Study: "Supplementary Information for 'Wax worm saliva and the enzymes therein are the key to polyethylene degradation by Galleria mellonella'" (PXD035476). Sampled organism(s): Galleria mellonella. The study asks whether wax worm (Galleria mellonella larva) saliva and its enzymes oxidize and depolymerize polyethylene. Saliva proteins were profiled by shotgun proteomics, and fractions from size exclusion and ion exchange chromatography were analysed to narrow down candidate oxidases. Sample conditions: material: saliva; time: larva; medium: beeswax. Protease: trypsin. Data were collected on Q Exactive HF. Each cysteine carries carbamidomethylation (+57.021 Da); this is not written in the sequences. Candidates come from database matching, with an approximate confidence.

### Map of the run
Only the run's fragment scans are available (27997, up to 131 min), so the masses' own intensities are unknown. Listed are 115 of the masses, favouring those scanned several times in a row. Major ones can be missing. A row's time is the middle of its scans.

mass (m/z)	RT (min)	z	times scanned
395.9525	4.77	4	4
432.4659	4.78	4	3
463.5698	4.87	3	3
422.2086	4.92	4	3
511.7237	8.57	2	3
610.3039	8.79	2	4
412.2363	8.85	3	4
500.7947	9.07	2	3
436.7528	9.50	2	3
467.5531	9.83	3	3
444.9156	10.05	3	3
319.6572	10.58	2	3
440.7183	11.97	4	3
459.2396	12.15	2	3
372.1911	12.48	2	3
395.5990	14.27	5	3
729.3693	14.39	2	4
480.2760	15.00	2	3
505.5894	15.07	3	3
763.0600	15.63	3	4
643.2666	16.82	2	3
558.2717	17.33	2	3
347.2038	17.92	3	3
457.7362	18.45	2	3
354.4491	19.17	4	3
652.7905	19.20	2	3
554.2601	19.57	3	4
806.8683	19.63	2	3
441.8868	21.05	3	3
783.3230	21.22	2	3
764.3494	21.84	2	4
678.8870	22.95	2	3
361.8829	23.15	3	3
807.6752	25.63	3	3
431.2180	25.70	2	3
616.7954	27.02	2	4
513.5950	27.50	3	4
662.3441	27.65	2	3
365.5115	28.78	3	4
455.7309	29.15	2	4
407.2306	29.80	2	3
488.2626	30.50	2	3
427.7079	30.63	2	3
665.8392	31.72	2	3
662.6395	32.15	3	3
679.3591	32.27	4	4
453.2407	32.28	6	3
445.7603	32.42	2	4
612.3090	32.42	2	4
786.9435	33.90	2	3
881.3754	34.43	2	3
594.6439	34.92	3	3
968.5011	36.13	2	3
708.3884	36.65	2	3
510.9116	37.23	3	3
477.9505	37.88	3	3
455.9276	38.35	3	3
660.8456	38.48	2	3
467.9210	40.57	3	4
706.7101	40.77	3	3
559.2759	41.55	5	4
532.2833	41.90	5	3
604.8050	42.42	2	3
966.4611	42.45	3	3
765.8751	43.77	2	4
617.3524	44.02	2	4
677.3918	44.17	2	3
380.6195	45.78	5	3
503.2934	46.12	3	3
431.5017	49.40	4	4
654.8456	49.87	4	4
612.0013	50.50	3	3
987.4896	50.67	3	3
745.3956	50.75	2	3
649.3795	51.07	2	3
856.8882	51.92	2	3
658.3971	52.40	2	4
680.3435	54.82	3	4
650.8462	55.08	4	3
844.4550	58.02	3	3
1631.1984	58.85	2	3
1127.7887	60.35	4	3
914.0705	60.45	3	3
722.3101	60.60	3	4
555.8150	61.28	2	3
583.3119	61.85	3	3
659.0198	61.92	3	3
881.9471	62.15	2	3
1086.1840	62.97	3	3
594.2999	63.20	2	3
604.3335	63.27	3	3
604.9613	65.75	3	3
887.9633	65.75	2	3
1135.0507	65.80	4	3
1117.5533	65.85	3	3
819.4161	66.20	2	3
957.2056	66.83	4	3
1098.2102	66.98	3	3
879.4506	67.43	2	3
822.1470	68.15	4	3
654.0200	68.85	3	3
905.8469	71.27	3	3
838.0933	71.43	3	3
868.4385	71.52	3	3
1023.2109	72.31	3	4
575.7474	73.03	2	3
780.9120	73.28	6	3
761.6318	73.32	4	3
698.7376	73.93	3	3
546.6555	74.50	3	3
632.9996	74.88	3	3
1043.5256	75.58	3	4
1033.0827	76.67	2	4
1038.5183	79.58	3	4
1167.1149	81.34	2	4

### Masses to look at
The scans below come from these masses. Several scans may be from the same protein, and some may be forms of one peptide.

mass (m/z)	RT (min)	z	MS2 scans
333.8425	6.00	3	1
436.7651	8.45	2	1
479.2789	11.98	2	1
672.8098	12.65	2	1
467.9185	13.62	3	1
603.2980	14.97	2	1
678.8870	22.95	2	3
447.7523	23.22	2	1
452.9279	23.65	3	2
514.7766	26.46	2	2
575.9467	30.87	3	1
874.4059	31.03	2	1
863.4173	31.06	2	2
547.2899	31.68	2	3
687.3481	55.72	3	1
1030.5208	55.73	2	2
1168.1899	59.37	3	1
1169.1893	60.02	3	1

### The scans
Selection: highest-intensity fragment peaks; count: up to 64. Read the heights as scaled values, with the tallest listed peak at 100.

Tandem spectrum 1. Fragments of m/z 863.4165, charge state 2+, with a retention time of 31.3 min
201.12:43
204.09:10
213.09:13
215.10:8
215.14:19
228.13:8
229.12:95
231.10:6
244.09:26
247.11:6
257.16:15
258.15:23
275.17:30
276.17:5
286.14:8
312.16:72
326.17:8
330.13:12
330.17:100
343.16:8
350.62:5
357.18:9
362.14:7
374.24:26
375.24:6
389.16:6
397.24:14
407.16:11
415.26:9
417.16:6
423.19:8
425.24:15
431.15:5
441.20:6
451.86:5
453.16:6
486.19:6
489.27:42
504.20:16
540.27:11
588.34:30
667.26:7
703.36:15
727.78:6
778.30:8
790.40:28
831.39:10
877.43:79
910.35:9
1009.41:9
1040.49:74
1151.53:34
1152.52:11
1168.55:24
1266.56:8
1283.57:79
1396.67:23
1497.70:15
Peak labels: y2 = 275.17; y3 = 374.24; y4 = 489.27; y5 = 588.34; y6 = 703.36; y7 = 790.40; y8 = 877.43; y9 = 1040.49; y10 = 1168.55; y11 = 1283.57; y12 = 1396.67; y13 = 1497.70; b2 = 229.12; b3 = 330.17; y2-H2O = 257.16; y2-NH3 = 258.15; y10-NH3 = 1151.53; y11-NH3 = 1266.56; b3-H2O = 312.16; b4-H2O = 425.24; b5-H2O = 540.27; b7-H2O = 831.39; a2 = 201.12; int ET-H2O = 213.09; int DV = 215.10; int TI = 215.14; int VQ = 228.13; int ET = 231.10; int DQ = 244.09; int DVD = 330.13; int DVQ = 343.16; int IDQ = 357.18; int SSDV = 389.16; int DQY = 407.16; int YSSD = 453.16
Match: VETIDQYSSDVDVQK (prob. 99%)
Source protein: Gelsolin-like (LOC116413049, A0ABM3M9H5)

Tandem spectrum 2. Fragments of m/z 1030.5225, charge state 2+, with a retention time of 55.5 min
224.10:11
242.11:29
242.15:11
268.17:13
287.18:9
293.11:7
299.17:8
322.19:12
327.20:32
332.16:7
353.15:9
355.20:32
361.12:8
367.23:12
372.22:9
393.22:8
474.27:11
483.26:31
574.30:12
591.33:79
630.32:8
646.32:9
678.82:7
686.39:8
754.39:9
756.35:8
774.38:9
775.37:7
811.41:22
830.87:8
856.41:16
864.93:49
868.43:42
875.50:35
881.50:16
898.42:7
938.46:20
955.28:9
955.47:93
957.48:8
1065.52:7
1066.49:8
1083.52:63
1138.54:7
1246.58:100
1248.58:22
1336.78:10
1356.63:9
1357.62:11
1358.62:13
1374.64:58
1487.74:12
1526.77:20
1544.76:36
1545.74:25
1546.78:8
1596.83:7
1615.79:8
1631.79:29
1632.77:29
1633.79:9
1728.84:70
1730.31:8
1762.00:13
Peak labels: y2 = 322.19; y3 = 393.22; y5 = 591.33; y6 = 754.39; y7 = 811.41; y8 = 868.43; y9 = 955.47; y10 = 1083.52; y11 = 1246.58; y12 = 1374.64; y13 = 1487.74; y14 = 1544.76; y15 = 1631.79; y16 = 1728.84; y16(2+) = 864.93; y17(2+) = 938.46; b7 = 686.39; y5-NH3 = 574.30; y10-H2O = 1065.52; y10-NH3 = 1066.49; y12-H2O = 1356.63; y12-NH3 = 1357.62; y12-H2O(2+) = 678.82; y14-H2O = 1526.77; y16-NH3(2+) = 856.41; int PSG-H2O = 224.10; int PSG = 242.11; int LQ = 242.15; int GLQ = 299.17; int FPS = 332.16; int PSGL = 355.20; int PSGLQ = 483.26; y12-NH3 13C = 1358.62
Match: ALFPSGLQYQSGGYPTAFR (prob. 99%)
Source protein: Gelsolin-like (LOC116413049, A0ABM3M9H5)

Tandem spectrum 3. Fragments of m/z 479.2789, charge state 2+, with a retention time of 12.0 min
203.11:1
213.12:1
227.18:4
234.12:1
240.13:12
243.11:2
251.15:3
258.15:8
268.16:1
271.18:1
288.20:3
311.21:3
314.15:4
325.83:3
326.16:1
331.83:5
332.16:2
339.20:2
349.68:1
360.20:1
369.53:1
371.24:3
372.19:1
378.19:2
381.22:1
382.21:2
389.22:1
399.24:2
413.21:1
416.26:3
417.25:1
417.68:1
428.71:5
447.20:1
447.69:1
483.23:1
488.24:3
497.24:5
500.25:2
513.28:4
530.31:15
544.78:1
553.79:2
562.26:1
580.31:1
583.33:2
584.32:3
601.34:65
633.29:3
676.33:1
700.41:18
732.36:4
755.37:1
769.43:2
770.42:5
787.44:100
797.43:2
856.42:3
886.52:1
Peak labels: y2 = 288.20; y3 = 416.26; y4 = 530.31; y5 = 601.34; y6 = 700.41; y7 = 787.44; y8 = 886.52; b3 = 258.15; y2-NH3 = 271.18; y3-NH3 = 399.24; y4-NH3 = 513.28; y5-NH3 = 584.32; y7-H2O = 769.43; y7-NH3 = 770.42; b3-H2O = 240.13; b4-H2O = 339.20; int NQ = 243.11; int ANQ = 314.15; int SVAN = 372.19; int VANQ = 413.21
Match: AVSVANQIR (prob. 99%)
Source protein: Gelsolin-like (LOC116413049, A0ABM3M9H5)

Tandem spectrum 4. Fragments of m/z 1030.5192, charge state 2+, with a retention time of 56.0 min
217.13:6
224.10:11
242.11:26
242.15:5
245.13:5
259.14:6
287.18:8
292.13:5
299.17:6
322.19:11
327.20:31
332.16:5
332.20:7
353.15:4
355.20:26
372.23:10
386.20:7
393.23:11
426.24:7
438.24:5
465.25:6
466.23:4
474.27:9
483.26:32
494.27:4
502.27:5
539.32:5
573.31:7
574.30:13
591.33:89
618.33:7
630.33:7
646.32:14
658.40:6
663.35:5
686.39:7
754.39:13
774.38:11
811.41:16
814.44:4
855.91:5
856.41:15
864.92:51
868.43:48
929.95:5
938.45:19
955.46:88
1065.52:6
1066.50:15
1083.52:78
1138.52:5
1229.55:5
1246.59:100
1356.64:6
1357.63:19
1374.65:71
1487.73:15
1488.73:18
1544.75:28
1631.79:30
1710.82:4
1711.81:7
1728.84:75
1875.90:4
Same precursor as scan 2. Recurring here: scan 2's y11, y12, y13, y14, y15, y16, y16(2+) and y17(2+).
Peak labels: y2 = 322.19; y3 = 393.23; y4 = 494.27; y5 = 591.33; y6 = 754.39; y7 = 811.41; y8 = 868.43; y9 = 955.46; y10 = 1083.52; y11 = 1246.59; y12 = 1374.65; y13 = 1487.73; y14 = 1544.75; y15 = 1631.79; y16 = 1728.84; y16(2+) = 864.92; y17 = 1875.90; y17(2+) = 938.45; b3 = 332.20; b6 = 573.31; b7 = 686.39; b8 = 814.44; y5-NH3 = 574.30; y10-H2O = 1065.52; y10-NH3 = 1066.50; y11-NH3 = 1229.55; y12-H2O = 1356.64; y12-NH3 = 1357.63; y16-H2O = 1710.82; y16-NH3 = 1711.81; y16-H2O(2+) = 855.91; y16-NH3(2+) = 856.41; y17-NH3(2+) = 929.95; a7 = 658.40; int FP-CO = 217.13; int PSG-H2O = 224.10; int PSG = 242.11; int LQ = 242.15; int FP = 245.13; int QY = 292.13; int GLQ = 299.17; int FPS = 332.16; int PSGL = 355.20; int SGLQ = 386.20; int PSGLQ = 483.26; int PSGLQY = 646.32; y13 13C = 1488.73
Match: ALFPSGLQYQSGGYPTAFR (prob. 99%)
Source protein: Gelsolin-like (LOC116413049, A0ABM3M9H5)

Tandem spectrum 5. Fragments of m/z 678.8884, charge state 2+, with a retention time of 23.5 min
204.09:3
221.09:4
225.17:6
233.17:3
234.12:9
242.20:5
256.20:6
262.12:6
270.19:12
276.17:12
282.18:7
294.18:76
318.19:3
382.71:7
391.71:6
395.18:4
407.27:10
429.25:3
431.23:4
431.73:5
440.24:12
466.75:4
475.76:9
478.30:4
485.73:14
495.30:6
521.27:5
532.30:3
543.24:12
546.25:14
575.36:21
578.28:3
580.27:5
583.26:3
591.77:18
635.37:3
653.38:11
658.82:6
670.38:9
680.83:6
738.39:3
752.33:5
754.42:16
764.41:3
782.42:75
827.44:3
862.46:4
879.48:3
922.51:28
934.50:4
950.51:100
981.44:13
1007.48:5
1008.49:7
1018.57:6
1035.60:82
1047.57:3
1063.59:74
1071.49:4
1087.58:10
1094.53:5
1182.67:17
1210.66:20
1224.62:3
Peak labels: y2 = 294.18; y3 = 407.27; y4 = 478.30; y5 = 575.36; y8 = 862.46; y10 = 1087.58; b2 = 270.19; b4 = 495.30; b6 = 653.38; b7 = 782.42; b7(2+) = 391.71; b8 = 879.48; b8(2+) = 440.24; b9 = 950.51; b9(2+) = 475.76; b10 = 1063.59; b10(2+) = 532.30; b11 = 1210.66; y2-H2O = 276.17; y11-H2O = 1182.67; b6-H2O = 635.37; b6-H2O(2+) = 318.19; b7-H2O = 764.41; b7-H2O(2+) = 382.71; b8-H2O(2+) = 431.23; b9-H2O(2+) = 466.75; a2 = 242.20; a7 = 754.42; a9 = 922.51; a10 = 1035.60; prec-NH3(2+) = 670.38; int PAI = 282.18; int PAIF = 429.25
Match: RIPQGTEPAIFK (prob. 99%)
Source protein: Gelsolin-like (LOC116413049, A0ABM3M9H5)

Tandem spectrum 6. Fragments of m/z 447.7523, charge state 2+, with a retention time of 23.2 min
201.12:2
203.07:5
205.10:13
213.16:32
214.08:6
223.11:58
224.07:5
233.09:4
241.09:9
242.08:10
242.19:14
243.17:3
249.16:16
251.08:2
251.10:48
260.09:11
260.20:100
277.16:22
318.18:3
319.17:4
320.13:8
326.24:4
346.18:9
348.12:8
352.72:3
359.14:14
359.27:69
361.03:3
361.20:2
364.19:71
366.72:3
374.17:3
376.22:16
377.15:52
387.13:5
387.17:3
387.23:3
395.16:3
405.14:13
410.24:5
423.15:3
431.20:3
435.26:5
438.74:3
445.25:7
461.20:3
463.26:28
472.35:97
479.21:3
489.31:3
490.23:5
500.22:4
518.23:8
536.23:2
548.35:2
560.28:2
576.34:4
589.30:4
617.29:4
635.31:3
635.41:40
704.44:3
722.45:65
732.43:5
Peak labels: y2 = 260.20; y3 = 359.27; y4 = 472.35; y5 = 635.41; y6 = 722.45; b3 = 260.09; b4 = 423.15; b5 = 536.23; b6 = 635.31; y2-H2O = 242.19; y2-NH3 = 243.17; y6-H2O = 704.44; y6-H2O(2+) = 352.72; y7-H2O(2+) = 410.24; b3-H2O = 242.08; b4-H2O = 405.14; b5-H2O = 518.23; b6-H2O = 617.29; a4 = 395.16; prec-H2O(2+) = 438.74; int DS = 203.07; int IV = 213.16; int SY-CO = 223.11; int SY-H2O = 233.09; int YI-CO = 249.16; int SY = 251.10; int YI = 277.16; int IVL = 326.24; int SYI-H2O = 346.18; int SYI = 364.19; int YIV = 376.22; int SYIV = 463.26; int DSYI = 479.21; int YIVL = 489.31
Match: GDSYIVLK (prob. 99%)
Source protein: Gelsolin-like (LOC116413049, A0ABM3M9H5)

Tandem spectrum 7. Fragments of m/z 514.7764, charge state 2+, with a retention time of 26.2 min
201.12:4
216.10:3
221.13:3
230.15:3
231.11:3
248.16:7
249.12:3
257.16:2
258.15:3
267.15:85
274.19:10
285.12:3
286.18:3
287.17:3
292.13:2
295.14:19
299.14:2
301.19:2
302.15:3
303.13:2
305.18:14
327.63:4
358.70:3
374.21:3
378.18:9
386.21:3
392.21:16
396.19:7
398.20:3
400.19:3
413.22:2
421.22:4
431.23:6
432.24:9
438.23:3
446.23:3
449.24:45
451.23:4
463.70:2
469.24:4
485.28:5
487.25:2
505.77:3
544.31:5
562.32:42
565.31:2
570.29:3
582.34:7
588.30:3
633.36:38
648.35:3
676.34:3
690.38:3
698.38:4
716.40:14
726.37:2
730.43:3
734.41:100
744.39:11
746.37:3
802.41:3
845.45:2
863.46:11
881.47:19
Peak labels: y2 = 248.16; y3 = 305.18; y4 = 392.21; y5 = 449.24; y6 = 562.32; y7 = 633.36; y8 = 734.41; y9 = 881.47; b2 = 295.14; b3 = 396.19; y2-H2O = 230.15; y3-H2O = 287.17; y4-H2O = 374.21; y5-H2O = 431.23; y6-H2O = 544.31; y8-H2O = 716.40; y8-H2O(2+) = 358.70; y9-H2O = 863.46; y9-H2O(2+) = 432.24; b3-H2O = 378.18; a2 = 267.15; prec-H2O(2+) = 505.77; int FT-CO = 221.13; int FT-H2O = 231.11; int FT = 249.12; int LGS = 258.15; int TAL = 286.18; int GSGT = 303.13
Match: FFTALGSGTK (prob. 99%)
Source protein: Gelsolin-like (LOC116413049, A0ABM3M9H5)

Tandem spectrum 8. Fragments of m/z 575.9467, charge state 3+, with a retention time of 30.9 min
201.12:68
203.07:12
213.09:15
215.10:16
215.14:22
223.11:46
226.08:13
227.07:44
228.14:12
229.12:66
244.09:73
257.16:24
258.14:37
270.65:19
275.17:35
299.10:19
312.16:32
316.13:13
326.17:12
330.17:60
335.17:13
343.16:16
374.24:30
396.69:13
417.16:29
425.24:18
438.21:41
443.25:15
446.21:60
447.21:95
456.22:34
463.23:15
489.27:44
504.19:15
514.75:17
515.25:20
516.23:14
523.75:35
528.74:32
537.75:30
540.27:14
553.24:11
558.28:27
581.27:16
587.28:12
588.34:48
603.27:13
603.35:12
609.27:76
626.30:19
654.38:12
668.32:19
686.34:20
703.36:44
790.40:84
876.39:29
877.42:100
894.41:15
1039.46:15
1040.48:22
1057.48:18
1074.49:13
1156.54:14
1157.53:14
The same neutral mass as scan 1, at another charge and at about the same time. Recurring here: scan 1's y2, y3, y4, y5, y6, y7, y8 and y9.
Peak labels: y2 = 275.17; y3 = 374.24; y4 = 489.27; y5 = 588.34; y6 = 703.36; y7 = 790.40; y8 = 877.42; y9 = 1040.48; b2 = 229.12; b3 = 330.17; b4 = 443.25; b5 = 558.28; b6 = 686.34; y2-H2O = 257.16; y2-NH3 = 258.14; b3-H2O = 312.16; b4-H2O = 425.24; b5-H2O = 540.27; b6-H2O = 668.32; a2 = 201.12; int SD = 203.07; int DV = 215.10; int TI = 215.14; int VQ = 228.14; int DQ = 244.09; int DVQ = 343.16; int SDVD = 417.16
Match: VETIDQYSSDVDVQK (prob. 99%)
Source protein: Gelsolin-like (LOC116413049, A0ABM3M9H5)

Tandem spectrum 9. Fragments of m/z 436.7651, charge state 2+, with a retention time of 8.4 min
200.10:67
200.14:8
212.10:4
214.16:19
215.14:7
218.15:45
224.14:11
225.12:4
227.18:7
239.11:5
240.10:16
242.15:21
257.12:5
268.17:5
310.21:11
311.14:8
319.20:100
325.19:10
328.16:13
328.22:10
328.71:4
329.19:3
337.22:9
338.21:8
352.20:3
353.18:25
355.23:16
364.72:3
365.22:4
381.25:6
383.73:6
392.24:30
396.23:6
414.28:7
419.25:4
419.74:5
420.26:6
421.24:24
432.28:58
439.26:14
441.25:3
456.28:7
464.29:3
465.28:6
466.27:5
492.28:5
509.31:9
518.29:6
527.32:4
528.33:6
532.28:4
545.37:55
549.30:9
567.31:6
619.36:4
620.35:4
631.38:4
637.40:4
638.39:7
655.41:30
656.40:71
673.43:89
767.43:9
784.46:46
Peak labels: y2 = 218.15; y3 = 319.20; y4 = 432.28; y5 = 545.37; y6 = 673.43; b2 = 200.10; b3 = 328.16; b4 = 441.25; y2-H2O = 200.14; y6-H2O = 655.41; y6-NH3 = 656.40; y7-NH3 = 784.46; y7-H2O(2+) = 392.24; b3-NH3 = 311.14; int QL-CO = 214.16; int LT = 215.14; int LL = 227.18; int QL = 242.15; int QQ = 257.12; int QLL = 355.23; int QLLT = 456.28
Match: AQQLLTAK (prob. 99%)
Source protein: Gelsolin-like (LOC116413049, A0ABM3M9H5)

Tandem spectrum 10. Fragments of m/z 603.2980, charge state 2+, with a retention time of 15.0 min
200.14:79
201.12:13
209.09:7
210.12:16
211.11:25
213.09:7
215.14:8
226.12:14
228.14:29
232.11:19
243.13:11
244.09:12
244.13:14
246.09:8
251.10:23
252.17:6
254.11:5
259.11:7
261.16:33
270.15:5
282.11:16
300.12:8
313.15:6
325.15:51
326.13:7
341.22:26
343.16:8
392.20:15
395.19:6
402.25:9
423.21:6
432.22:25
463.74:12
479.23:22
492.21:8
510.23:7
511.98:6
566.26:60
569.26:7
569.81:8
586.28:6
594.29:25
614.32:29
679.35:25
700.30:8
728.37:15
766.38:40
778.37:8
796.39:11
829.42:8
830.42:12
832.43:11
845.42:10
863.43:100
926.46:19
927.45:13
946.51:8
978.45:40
Peak labels: y2 = 261.16; y3 = 392.20; y4 = 479.23; y5 = 566.26; y6 = 679.35; y7 = 766.38; y8 = 863.43; y8(2+) = 432.22; y9 = 978.45; b2 = 228.14; b3 = 343.16; y2-NH3 = 244.13; y8-H2O = 845.42; b2-H2O = 210.12; b2-NH3 = 211.11; b3-H2O = 325.15; b3-NH3 = 326.13; b5-NH3 = 510.23; b8-H2O = 796.39; a2 = 200.14; prec-H2O(2+) = 594.29; int SI = 201.12; int DP = 213.09; int MN = 246.09; int DPS-H2O = 282.11; int DPS = 300.12
Match: QVDPSISSMNK (prob. 99%)
Source protein: Gelsolin-like (LOC116413049, A0ABM3M9H5)

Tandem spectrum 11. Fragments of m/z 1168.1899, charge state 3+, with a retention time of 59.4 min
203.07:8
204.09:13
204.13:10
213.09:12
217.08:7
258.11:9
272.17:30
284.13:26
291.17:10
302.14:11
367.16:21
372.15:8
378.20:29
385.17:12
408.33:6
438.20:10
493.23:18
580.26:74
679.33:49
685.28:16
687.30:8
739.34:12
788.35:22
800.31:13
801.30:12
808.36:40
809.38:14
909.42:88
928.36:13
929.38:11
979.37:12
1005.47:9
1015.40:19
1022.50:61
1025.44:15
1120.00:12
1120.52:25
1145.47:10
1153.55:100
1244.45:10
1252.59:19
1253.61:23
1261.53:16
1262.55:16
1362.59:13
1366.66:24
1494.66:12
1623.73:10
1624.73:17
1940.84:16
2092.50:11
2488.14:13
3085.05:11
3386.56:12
Peak labels: y2 = 204.13; y3 = 291.17; y4 = 378.20; y5 = 493.23; y6 = 580.26; y7 = 679.33; y8 = 808.36; y9 = 909.42; y10 = 1022.50; y11 = 1153.55; y13 = 1366.66; b2 = 203.07; b3 = 302.14; y10-NH3 = 1005.47; b3-H2O = 284.13; b8-H2O = 739.34; int PD = 213.09; int SE = 217.08; int EQ = 258.11; int EQN = 372.15; int PDAT = 385.17
Match: DSVPDATAGGDDQSFVTSEEQNVMLTEVSDSSGK (prob. 90%)
Source protein: Gelsolin-like (LOC116413049, A0ABM3M9H5)

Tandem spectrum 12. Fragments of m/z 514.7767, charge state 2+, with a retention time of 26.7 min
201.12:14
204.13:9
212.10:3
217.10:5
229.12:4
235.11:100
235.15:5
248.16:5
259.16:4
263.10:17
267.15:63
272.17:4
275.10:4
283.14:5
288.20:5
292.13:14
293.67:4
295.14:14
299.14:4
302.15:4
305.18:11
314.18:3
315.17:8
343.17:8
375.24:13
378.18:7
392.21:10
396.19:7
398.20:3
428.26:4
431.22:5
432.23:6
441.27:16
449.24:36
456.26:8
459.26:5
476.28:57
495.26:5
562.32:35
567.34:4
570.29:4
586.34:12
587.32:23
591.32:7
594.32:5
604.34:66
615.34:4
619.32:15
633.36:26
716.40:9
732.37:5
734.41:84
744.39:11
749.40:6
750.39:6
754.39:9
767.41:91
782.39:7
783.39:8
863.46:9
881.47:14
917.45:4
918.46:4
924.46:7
Same precursor as scan 7. Shared peaks include scan 7's y2, y3, y4, y5, y6, y7, y8 and y9.
Peak labels: y2 = 248.16; y3 = 305.18; y4 = 392.21; y5 = 449.24; y6 = 562.32; y7 = 633.36; y8 = 734.41; y9 = 881.47; b2 = 295.14; b3 = 396.19; y5-H2O = 431.22; y8-H2O = 716.40; y9-H2O = 863.46; b3-H2O = 378.18; b6-H2O = 619.32; a2 = 267.15; int LGSG = 315.17
Match: FFTALGSGTK (prob. 99%)
Source protein: Gelsolin-like (LOC116413049, A0ABM3M9H5)

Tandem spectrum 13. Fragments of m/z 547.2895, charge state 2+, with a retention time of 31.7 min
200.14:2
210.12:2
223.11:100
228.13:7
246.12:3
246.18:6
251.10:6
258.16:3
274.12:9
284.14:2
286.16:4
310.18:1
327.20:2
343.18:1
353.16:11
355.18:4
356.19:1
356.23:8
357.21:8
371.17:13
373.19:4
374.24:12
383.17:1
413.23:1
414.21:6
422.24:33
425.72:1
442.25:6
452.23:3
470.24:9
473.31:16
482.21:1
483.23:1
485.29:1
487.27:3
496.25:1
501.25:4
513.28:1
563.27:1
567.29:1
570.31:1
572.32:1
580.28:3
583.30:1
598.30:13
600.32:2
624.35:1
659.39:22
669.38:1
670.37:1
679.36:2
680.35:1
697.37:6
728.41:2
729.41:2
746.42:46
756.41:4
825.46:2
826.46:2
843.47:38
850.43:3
Peak labels: y2 = 246.18; y3 = 374.24; y4 = 473.31; y5 = 659.39; y6 = 746.42; y7 = 843.47; y7(2+) = 422.24; b2 = 251.10; y3-H2O = 356.23; y3-NH3 = 357.21; y6-H2O = 728.41; y7-H2O = 825.46; y7-H2O(2+) = 413.23; a2 = 223.11; int VQ-CO = 200.14; int VQ = 228.13; int SW-CO = 246.12; int WV-CO = 258.16; int SW = 274.12; int WV = 286.16; int VQV = 327.20; int PSW-H2O = 353.16; int SWV-H2O = 355.18; int PSW = 371.17; int SWV = 373.19; int WVQ = 414.21; int PSWV = 470.24; int SWVQ = 501.25; int PSWVQ = 598.30; int PSWVQV = 697.37; y7-H2O 13C = 826.46
Match: SYPSWVQVK (prob. 99%)
Source protein: Gelsolin-like (LOC116413049, A0ABM3M9H5)

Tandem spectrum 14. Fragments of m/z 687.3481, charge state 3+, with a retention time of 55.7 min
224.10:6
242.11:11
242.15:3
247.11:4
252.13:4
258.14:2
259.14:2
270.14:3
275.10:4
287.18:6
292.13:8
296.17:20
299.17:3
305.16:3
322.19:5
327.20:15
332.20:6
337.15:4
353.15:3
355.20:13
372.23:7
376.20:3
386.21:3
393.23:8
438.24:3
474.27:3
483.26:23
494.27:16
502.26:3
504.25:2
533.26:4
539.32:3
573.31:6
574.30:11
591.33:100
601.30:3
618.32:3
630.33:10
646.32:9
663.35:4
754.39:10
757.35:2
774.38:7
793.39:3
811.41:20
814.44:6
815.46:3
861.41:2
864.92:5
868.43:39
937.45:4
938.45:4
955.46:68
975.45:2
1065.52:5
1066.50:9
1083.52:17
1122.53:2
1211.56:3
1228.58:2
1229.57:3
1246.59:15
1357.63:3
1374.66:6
Same neutral mass as scan 4, at another charge and at about the same time. Shared peaks include scan 4's y7, y8, y9, y10, y11, y12, y16(2+) and y17(2+).
Peak labels: y2 = 322.19; y3 = 393.23; y4 = 494.27; y5 = 591.33; y5(2+) = 296.17; y6 = 754.39; y7 = 811.41; y8 = 868.43; y9 = 955.46; y10 = 1083.52; y11 = 1246.59; y12 = 1374.66; y16(2+) = 864.92; y17(2+) = 938.45; b3 = 332.20; b8 = 814.44; y2-NH3 = 305.16; y3-NH3 = 376.20; y5-NH3 = 574.30; y7-H2O = 793.39; y9-H2O = 937.45; y10-H2O = 1065.52; y10-NH3 = 1066.50; y10-H2O(2+) = 533.26; y11-H2O = 1228.58; y12-NH3 = 1357.63; int PSG-H2O = 224.10; int PSG = 242.11; int LQ = 242.15; int PTA-H2O = 252.13; int SGL = 258.14; int PTA = 270.14; int QY = 292.13; int GLQ = 299.17; int PSGL = 355.20; int SGLQ = 386.21; int PSGLQ = 483.26; int PSGLQY = 646.32; y11-H2O 13C = 1229.57
Match: ALFPSGLQYQSGGYPTAFR (prob. 99%)
Source protein: Gelsolin-like (LOC116413049, A0ABM3M9H5)

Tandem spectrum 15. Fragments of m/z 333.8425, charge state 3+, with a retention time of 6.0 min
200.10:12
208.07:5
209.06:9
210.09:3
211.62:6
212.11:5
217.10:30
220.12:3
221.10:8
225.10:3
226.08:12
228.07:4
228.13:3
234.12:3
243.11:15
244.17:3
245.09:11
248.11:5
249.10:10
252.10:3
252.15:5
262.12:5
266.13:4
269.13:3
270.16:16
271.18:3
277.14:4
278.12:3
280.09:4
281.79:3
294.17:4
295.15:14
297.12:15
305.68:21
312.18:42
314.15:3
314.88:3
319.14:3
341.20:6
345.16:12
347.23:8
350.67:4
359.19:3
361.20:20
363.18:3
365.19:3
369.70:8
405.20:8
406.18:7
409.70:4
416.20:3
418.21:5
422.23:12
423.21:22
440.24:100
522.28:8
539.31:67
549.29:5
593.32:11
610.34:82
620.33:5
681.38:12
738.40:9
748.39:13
Peak labels: y2 = 312.18; y3 = 440.24; y4 = 539.31; y4(2+) = 270.16; y5 = 610.34; y5(2+) = 305.68; y6 = 681.38; y6(2+) = 341.20; y7 = 738.40; y7(2+) = 369.70; b2 = 262.12; b3 = 319.14; y2-H2O = 294.17; y2-NH3 = 295.15; y3-H2O = 422.23; y3-NH3 = 423.21; y3-NH3(2+) = 212.11; y4-NH3 = 522.28; y5-NH3 = 593.32; y8-NH3(2+) = 418.21; b2-NH3 = 245.09; int GAA = 200.10; int VQ = 228.13; int NGA = 243.11; int QH = 266.13; int NGAA = 314.15; int VQH = 365.19
Match: FNGAAVQHR (prob. 99%)
Source protein: Gelsolin-like (LOC116413049, A0ABM3M9H5)

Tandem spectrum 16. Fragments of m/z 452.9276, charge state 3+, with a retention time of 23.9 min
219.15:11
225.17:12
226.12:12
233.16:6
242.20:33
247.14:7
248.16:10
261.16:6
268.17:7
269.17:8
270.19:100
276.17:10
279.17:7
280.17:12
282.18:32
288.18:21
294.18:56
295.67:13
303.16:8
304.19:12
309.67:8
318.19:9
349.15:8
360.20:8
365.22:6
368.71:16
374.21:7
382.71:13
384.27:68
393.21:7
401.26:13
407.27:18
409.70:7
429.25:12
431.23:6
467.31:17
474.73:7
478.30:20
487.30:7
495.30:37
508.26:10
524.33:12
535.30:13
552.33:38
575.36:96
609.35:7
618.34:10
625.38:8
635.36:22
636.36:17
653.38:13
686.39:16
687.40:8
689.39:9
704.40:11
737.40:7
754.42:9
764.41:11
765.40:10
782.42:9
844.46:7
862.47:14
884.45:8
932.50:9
The same neutral mass as scan 5, in a different charge state and at about the same time. Shared peaks include scan 5's b4, b6, b7, y2, y3, y4, y5 and y8.
Peak labels: y2 = 294.18; y3 = 407.27; y4 = 478.30; y5 = 575.36; y5(2+) = 288.18; y6 = 704.40; y8 = 862.47; b2 = 270.19; b4 = 495.30; b4(2+) = 248.16; b5 = 552.33; b6 = 653.38; b7 = 782.42; y2-H2O = 276.17; y6-H2O = 686.39; y8-H2O = 844.46; b5-NH3 = 535.30; b6-H2O = 635.36; b6-H2O(2+) = 318.19; b7-H2O = 764.41; b7-H2O(2+) = 382.71; b8-H2O(2+) = 431.23; b9-H2O = 932.50; a2 = 242.20; a4 = 467.31; a5 = 524.33; a6 = 625.38; a7 = 754.42; int PQ = 226.12; int IF-CO = 233.16; int IF = 261.16; int PAI = 282.18; int PAIF = 429.25
Match: RIPQGTEPAIFK (prob. 99%)
Source protein: Gelsolin-like (LOC116413049, A0ABM3M9H5)

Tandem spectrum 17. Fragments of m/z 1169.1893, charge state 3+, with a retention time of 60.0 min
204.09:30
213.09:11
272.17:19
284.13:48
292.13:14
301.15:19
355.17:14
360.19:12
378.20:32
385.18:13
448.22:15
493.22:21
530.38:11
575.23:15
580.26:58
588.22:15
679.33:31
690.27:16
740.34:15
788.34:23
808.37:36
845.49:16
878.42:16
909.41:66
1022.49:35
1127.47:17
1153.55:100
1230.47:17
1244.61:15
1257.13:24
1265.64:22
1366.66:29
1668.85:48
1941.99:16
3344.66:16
Peak labels: y4 = 378.20; y5 = 493.22; y6 = 580.26; y7 = 679.33; y8 = 808.37; y9 = 909.41; y10 = 1022.49; y11 = 1153.55; y13 = 1366.66; y4-H2O = 360.19; b3-H2O = 284.13; int PD = 213.09; int ATAG = 301.15
Match: DSVPDATAGGDDQSFVTSEEQNVMLTEVSDSSGK at M+3 (prob. 90%)
Source protein: Gelsolin-like (LOC116413049, A0ABM3M9H5)

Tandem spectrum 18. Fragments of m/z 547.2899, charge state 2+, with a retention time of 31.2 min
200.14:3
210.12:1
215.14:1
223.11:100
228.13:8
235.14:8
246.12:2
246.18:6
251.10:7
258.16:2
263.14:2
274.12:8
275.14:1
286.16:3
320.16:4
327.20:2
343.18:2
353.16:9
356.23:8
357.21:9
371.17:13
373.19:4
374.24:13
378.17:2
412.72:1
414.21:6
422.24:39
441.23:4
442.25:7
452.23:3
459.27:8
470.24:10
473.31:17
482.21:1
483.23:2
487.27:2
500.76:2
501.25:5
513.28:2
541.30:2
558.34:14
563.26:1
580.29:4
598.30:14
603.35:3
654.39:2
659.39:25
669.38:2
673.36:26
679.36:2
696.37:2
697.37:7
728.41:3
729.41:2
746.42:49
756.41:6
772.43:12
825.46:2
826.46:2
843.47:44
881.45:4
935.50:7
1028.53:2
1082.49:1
The same precursor as scan 13. The peaks in common include that scan's b2, y2, y3, y4, y5, y6, y7 and y7(2+).
Peak labels: y2 = 246.18; y3 = 374.24; y4 = 473.31; y5 = 659.39; y6 = 746.42; y7 = 843.47; y7(2+) = 422.24; b2 = 251.10; y3-H2O = 356.23; y3-NH3 = 357.21; y6-H2O = 728.41; y7-H2O = 825.46; y7-NH3 = 826.46; a2 = 223.11; a3 = 320.16; int VQ-CO = 200.14; int VQ = 228.13; int SW-CO = 246.12; int WV-CO = 258.16; int SW = 274.12; int WV = 286.16; int VQV = 327.20; int PSW-H2O = 353.16; int PSW = 371.17; int SWV = 373.19; int WVQ = 414.21; int PSWV = 470.24; int SWVQ = 501.25; int WVQV = 513.28; int PSWVQ = 598.30; int PSWVQV = 697.37
Match: SYPSWVQVK (prob. 99%)
Source protein: Gelsolin-like (LOC116413049, A0ABM3M9H5)

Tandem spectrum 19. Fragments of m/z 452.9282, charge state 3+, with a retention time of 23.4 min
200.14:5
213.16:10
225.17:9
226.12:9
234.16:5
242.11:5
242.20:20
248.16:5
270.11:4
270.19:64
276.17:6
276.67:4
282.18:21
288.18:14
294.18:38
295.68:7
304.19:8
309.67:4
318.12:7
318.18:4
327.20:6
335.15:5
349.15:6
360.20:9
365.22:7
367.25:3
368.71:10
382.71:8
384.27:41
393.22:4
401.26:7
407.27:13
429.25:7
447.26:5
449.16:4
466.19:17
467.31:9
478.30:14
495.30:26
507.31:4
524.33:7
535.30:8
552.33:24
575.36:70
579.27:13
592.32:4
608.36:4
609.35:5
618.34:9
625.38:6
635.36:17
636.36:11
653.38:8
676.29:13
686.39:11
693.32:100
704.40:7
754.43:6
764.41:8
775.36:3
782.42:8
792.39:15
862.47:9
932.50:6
The same neutral mass as scan 5, at another charge and at about the same time. Shared peaks include scan 5's b4, b6, b7, y2, y3, y4, y5 and y8.
Peak labels: y2 = 294.18; y3 = 407.27; y4 = 478.30; y5 = 575.36; y5(2+) = 288.18; y6 = 704.40; y8 = 862.47; b2 = 270.19; b3 = 367.25; b4 = 495.30; b4(2+) = 248.16; b5 = 552.33; b5(2+) = 276.67; b6 = 653.38; b7 = 782.42; y2-H2O = 276.17; y6-H2O = 686.39; y11-NH3(2+) = 592.32; b5-NH3 = 535.30; b6-H2O = 635.36; b6-H2O(2+) = 318.18; b7-H2O = 764.41; b7-H2O(2+) = 382.71; b9-H2O = 932.50; a2 = 242.20; a4 = 467.31; a5 = 524.33; a6 = 625.38; a7 = 754.43; int PQ = 226.12; int PAI = 282.18; int PAIF = 429.25
Match: RIPQGTEPAIFK (prob. 99%)
Source protein: Gelsolin-like (LOC116413049, A0ABM3M9H5)

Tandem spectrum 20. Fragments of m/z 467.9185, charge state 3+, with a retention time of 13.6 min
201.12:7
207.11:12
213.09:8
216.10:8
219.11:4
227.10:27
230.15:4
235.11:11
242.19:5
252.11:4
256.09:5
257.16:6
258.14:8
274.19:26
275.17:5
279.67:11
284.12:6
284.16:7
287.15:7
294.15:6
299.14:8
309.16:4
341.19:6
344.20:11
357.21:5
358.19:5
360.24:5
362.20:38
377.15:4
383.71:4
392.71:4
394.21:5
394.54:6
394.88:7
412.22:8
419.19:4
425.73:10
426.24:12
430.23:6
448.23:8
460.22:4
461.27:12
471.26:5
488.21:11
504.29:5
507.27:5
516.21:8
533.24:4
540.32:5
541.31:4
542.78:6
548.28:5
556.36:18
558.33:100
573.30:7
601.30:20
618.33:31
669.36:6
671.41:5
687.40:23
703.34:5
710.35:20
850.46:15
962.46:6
Peak labels: y3 = 362.20; y4 = 461.27; y5 = 558.33; y5(2+) = 279.67; y7(2+) = 392.71; b2 = 242.19; b3 = 357.21; b4 = 504.29; b5 = 618.33; b6(2+) = 358.19; y2-H2O = 257.16; y2-NH3 = 258.14; y6-H2O = 669.36; y7-H2O(2+) = 383.71; b5-NH3 = 601.30; int SQ = 216.10; int PE = 227.10; int PVS = 284.16; int DFN = 377.15; int PVSQ = 412.22; int FNPE = 488.21
Match: IKDFNPEPVSQK (prob. 99%)
Source protein: Gelsolin-like (LOC116413049, A0ABM3M9H5)

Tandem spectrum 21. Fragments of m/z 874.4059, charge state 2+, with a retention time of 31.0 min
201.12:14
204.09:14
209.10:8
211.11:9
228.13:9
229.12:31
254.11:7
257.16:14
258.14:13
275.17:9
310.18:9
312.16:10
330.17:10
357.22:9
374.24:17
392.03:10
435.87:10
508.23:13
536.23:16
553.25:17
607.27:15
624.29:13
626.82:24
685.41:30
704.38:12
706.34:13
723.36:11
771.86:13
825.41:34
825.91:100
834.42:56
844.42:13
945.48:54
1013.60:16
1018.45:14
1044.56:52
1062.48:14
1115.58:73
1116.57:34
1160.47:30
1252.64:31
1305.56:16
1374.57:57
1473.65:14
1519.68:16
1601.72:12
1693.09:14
Relative to scan 1, the neutral mass is about 21.98 Da heavier. Recurring here: that scan's b2, b3, y2 and y3. Moved by the same mass: scan 1's y9 to 1062.48, y11 to 1305.56, y13 to 1519.68.
Peak labels: y2 = 275.17; y3 = 374.24; y9 = 1062.48; y11 = 1305.56; y13 = 1519.68; b2 = 229.12; b3 = 330.17; b10 = 1160.47; b12 = 1374.57; b13 = 1473.65; b14 = 1601.72; y2-H2O = 257.16; y2-NH3 = 258.14; y3-NH3 = 357.22; b2-H2O = 211.11; b3-H2O = 312.16; a2 = 201.12
Match: VETIDQYSSDVDVQK, carrying a sodium ion in place of a proton (+21.982 Da) at an undetermined site (prob. 90%)
Source protein: Gelsolin-like (LOC116413049, A0ABM3M9H5)

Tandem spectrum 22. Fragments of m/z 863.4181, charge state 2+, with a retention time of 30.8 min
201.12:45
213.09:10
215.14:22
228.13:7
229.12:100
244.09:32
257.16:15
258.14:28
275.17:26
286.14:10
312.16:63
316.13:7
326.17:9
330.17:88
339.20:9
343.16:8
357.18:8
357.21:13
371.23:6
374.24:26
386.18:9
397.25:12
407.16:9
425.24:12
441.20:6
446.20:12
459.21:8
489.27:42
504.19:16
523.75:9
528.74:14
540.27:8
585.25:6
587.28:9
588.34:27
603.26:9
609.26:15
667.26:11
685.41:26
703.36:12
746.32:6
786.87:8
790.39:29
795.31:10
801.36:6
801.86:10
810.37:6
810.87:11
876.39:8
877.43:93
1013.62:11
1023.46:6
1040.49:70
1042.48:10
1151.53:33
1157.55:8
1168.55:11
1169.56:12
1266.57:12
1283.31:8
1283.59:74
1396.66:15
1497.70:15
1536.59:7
The same precursor as scan 1. Recurring here: scan 1's y6, y7, y8, y9, y10, y11, y12 and y13.
Peak labels: y2 = 275.17; y3 = 374.24; y4 = 489.27; y5 = 588.34; y6 = 703.36; y7 = 790.39; y8 = 877.43; y9 = 1040.49; y10 = 1168.55; y11 = 1283.59; y12 = 1396.66; y13 = 1497.70; b2 = 229.12; b3 = 330.17; b9 = 1023.46; y2-H2O = 257.16; y2-NH3 = 258.14; y3-NH3 = 357.21; y10-NH3 = 1151.53; b3-H2O = 312.16; b4-H2O = 425.24; b5-H2O = 540.27; a2 = 201.12; int TI = 215.14; int VQ = 228.13; int DQ = 244.09; int DVQ = 343.16; int IDQ = 357.18; int ETID = 459.21; y10 13C = 1169.56
Match: VETIDQYSSDVDVQK (prob. 99%)
Source protein: Gelsolin-like (LOC116413049, A0ABM3M9H5)

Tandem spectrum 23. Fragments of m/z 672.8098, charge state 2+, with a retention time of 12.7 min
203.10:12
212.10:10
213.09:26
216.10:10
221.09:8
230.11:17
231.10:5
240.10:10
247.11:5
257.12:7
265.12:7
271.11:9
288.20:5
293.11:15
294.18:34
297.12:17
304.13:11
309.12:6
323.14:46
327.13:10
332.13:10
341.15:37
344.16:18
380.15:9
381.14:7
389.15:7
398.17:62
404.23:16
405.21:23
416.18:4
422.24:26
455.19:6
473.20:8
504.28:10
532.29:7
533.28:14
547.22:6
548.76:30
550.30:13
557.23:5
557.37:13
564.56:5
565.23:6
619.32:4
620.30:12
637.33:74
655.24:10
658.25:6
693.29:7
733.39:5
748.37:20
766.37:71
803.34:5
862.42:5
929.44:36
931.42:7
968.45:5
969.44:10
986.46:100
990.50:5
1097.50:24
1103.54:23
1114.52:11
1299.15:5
Peak labels: y2 = 294.18; y3 = 422.24; y4 = 550.30; y5 = 637.33; y6 = 766.37; y7 = 929.44; y8 = 986.46; y9 = 1114.52; b2 = 231.10; b4 = 416.18; y3-H2O = 404.23; y3-NH3 = 405.21; y4-H2O = 532.29; y4-NH3 = 533.28; y5-H2O = 619.32; y5-NH3 = 620.30; y6-H2O = 748.37; y8-H2O = 968.45; y8-NH3 = 969.44; y9-NH3 = 1097.50; y9-H2O(2+) = 548.76; b2-H2O = 213.09; b3-H2O = 341.15; b4-H2O = 398.17; a2 = 203.10; int TQ-H2O = 212.10; int SQ = 216.10; int GY = 221.09; int TQ = 230.11; int QQ = 257.12; int YE-CO = 265.12; int YE = 293.11; int SQQ = 344.16; int ESQQ = 473.20
Match: ETQGYESQQFK (prob. 99%)
Source protein: Gelsolin-like (LOC116413049, A0ABM3M9H5)

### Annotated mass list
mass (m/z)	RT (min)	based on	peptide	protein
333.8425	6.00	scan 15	FNGAAVQHR	Gelsolin-like (A0ABM3M9H5)
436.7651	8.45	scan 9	AQQLLTAK	Gelsolin-like (A0ABM3M9H5)
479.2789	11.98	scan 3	AVSVANQIR	Gelsolin-like (A0ABM3M9H5)
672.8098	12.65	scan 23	ETQGYESQQFK	Gelsolin-like (A0ABM3M9H5)
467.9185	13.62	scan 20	IKDFNPEPVSQK	Gelsolin-like (A0ABM3M9H5)
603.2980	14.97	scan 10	QVDPSISSMNK	Gelsolin-like (A0ABM3M9H5)
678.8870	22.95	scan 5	RIPQGTEPAIFK	Gelsolin-like (A0ABM3M9H5)
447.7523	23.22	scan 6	GDSYIVLK	Gelsolin-like (A0ABM3M9H5)
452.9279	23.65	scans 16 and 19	RIPQGTEPAIFK	Gelsolin-like (A0ABM3M9H5)
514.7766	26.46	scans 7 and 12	FFTALGSGTK	Gelsolin-like (A0ABM3M9H5)
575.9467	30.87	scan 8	VETIDQYSSDVDVQK	Gelsolin-like (A0ABM3M9H5)
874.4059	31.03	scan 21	VETIDQYSSDVDVQK with a sodium ion in place of a proton (+21.982 Da); the site is not settled	Gelsolin-like (A0ABM3M9H5)
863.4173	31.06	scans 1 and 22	VETIDQYSSDVDVQK	Gelsolin-like (A0ABM3M9H5)
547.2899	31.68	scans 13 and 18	SYPSWVQVK	Gelsolin-like (A0ABM3M9H5)
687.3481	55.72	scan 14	ALFPSGLQYQSGGYPTAFR	Gelsolin-like (A0ABM3M9H5)
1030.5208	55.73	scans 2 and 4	ALFPSGLQYQSGGYPTAFR	Gelsolin-like (A0ABM3M9H5)
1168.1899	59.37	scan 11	DSVPDATAGGDDQSFVTSEEQNVMLTEVSDSSGK	Gelsolin-like (A0ABM3M9H5)
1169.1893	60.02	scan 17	DSVPDATAGGDDQSFVTSEEQNVMLTEVSDSSGK at M+3	Gelsolin-like (A0ABM3M9H5)

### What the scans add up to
- Scans 1, 2, 3, 4, 5, 6, 7, 8, 9, 10, 11, 12, 13, 14, 15, 16, 17, 18, 19, 20, 21, 22 and 23: 13 peptides of Gelsolin-like (LOC116413049, A0ABM3M9H5). These scans cover residues 66-77, 85-92, 132-170, 195-205, 233-241, 251-309 and 359-387 of its 404 residues.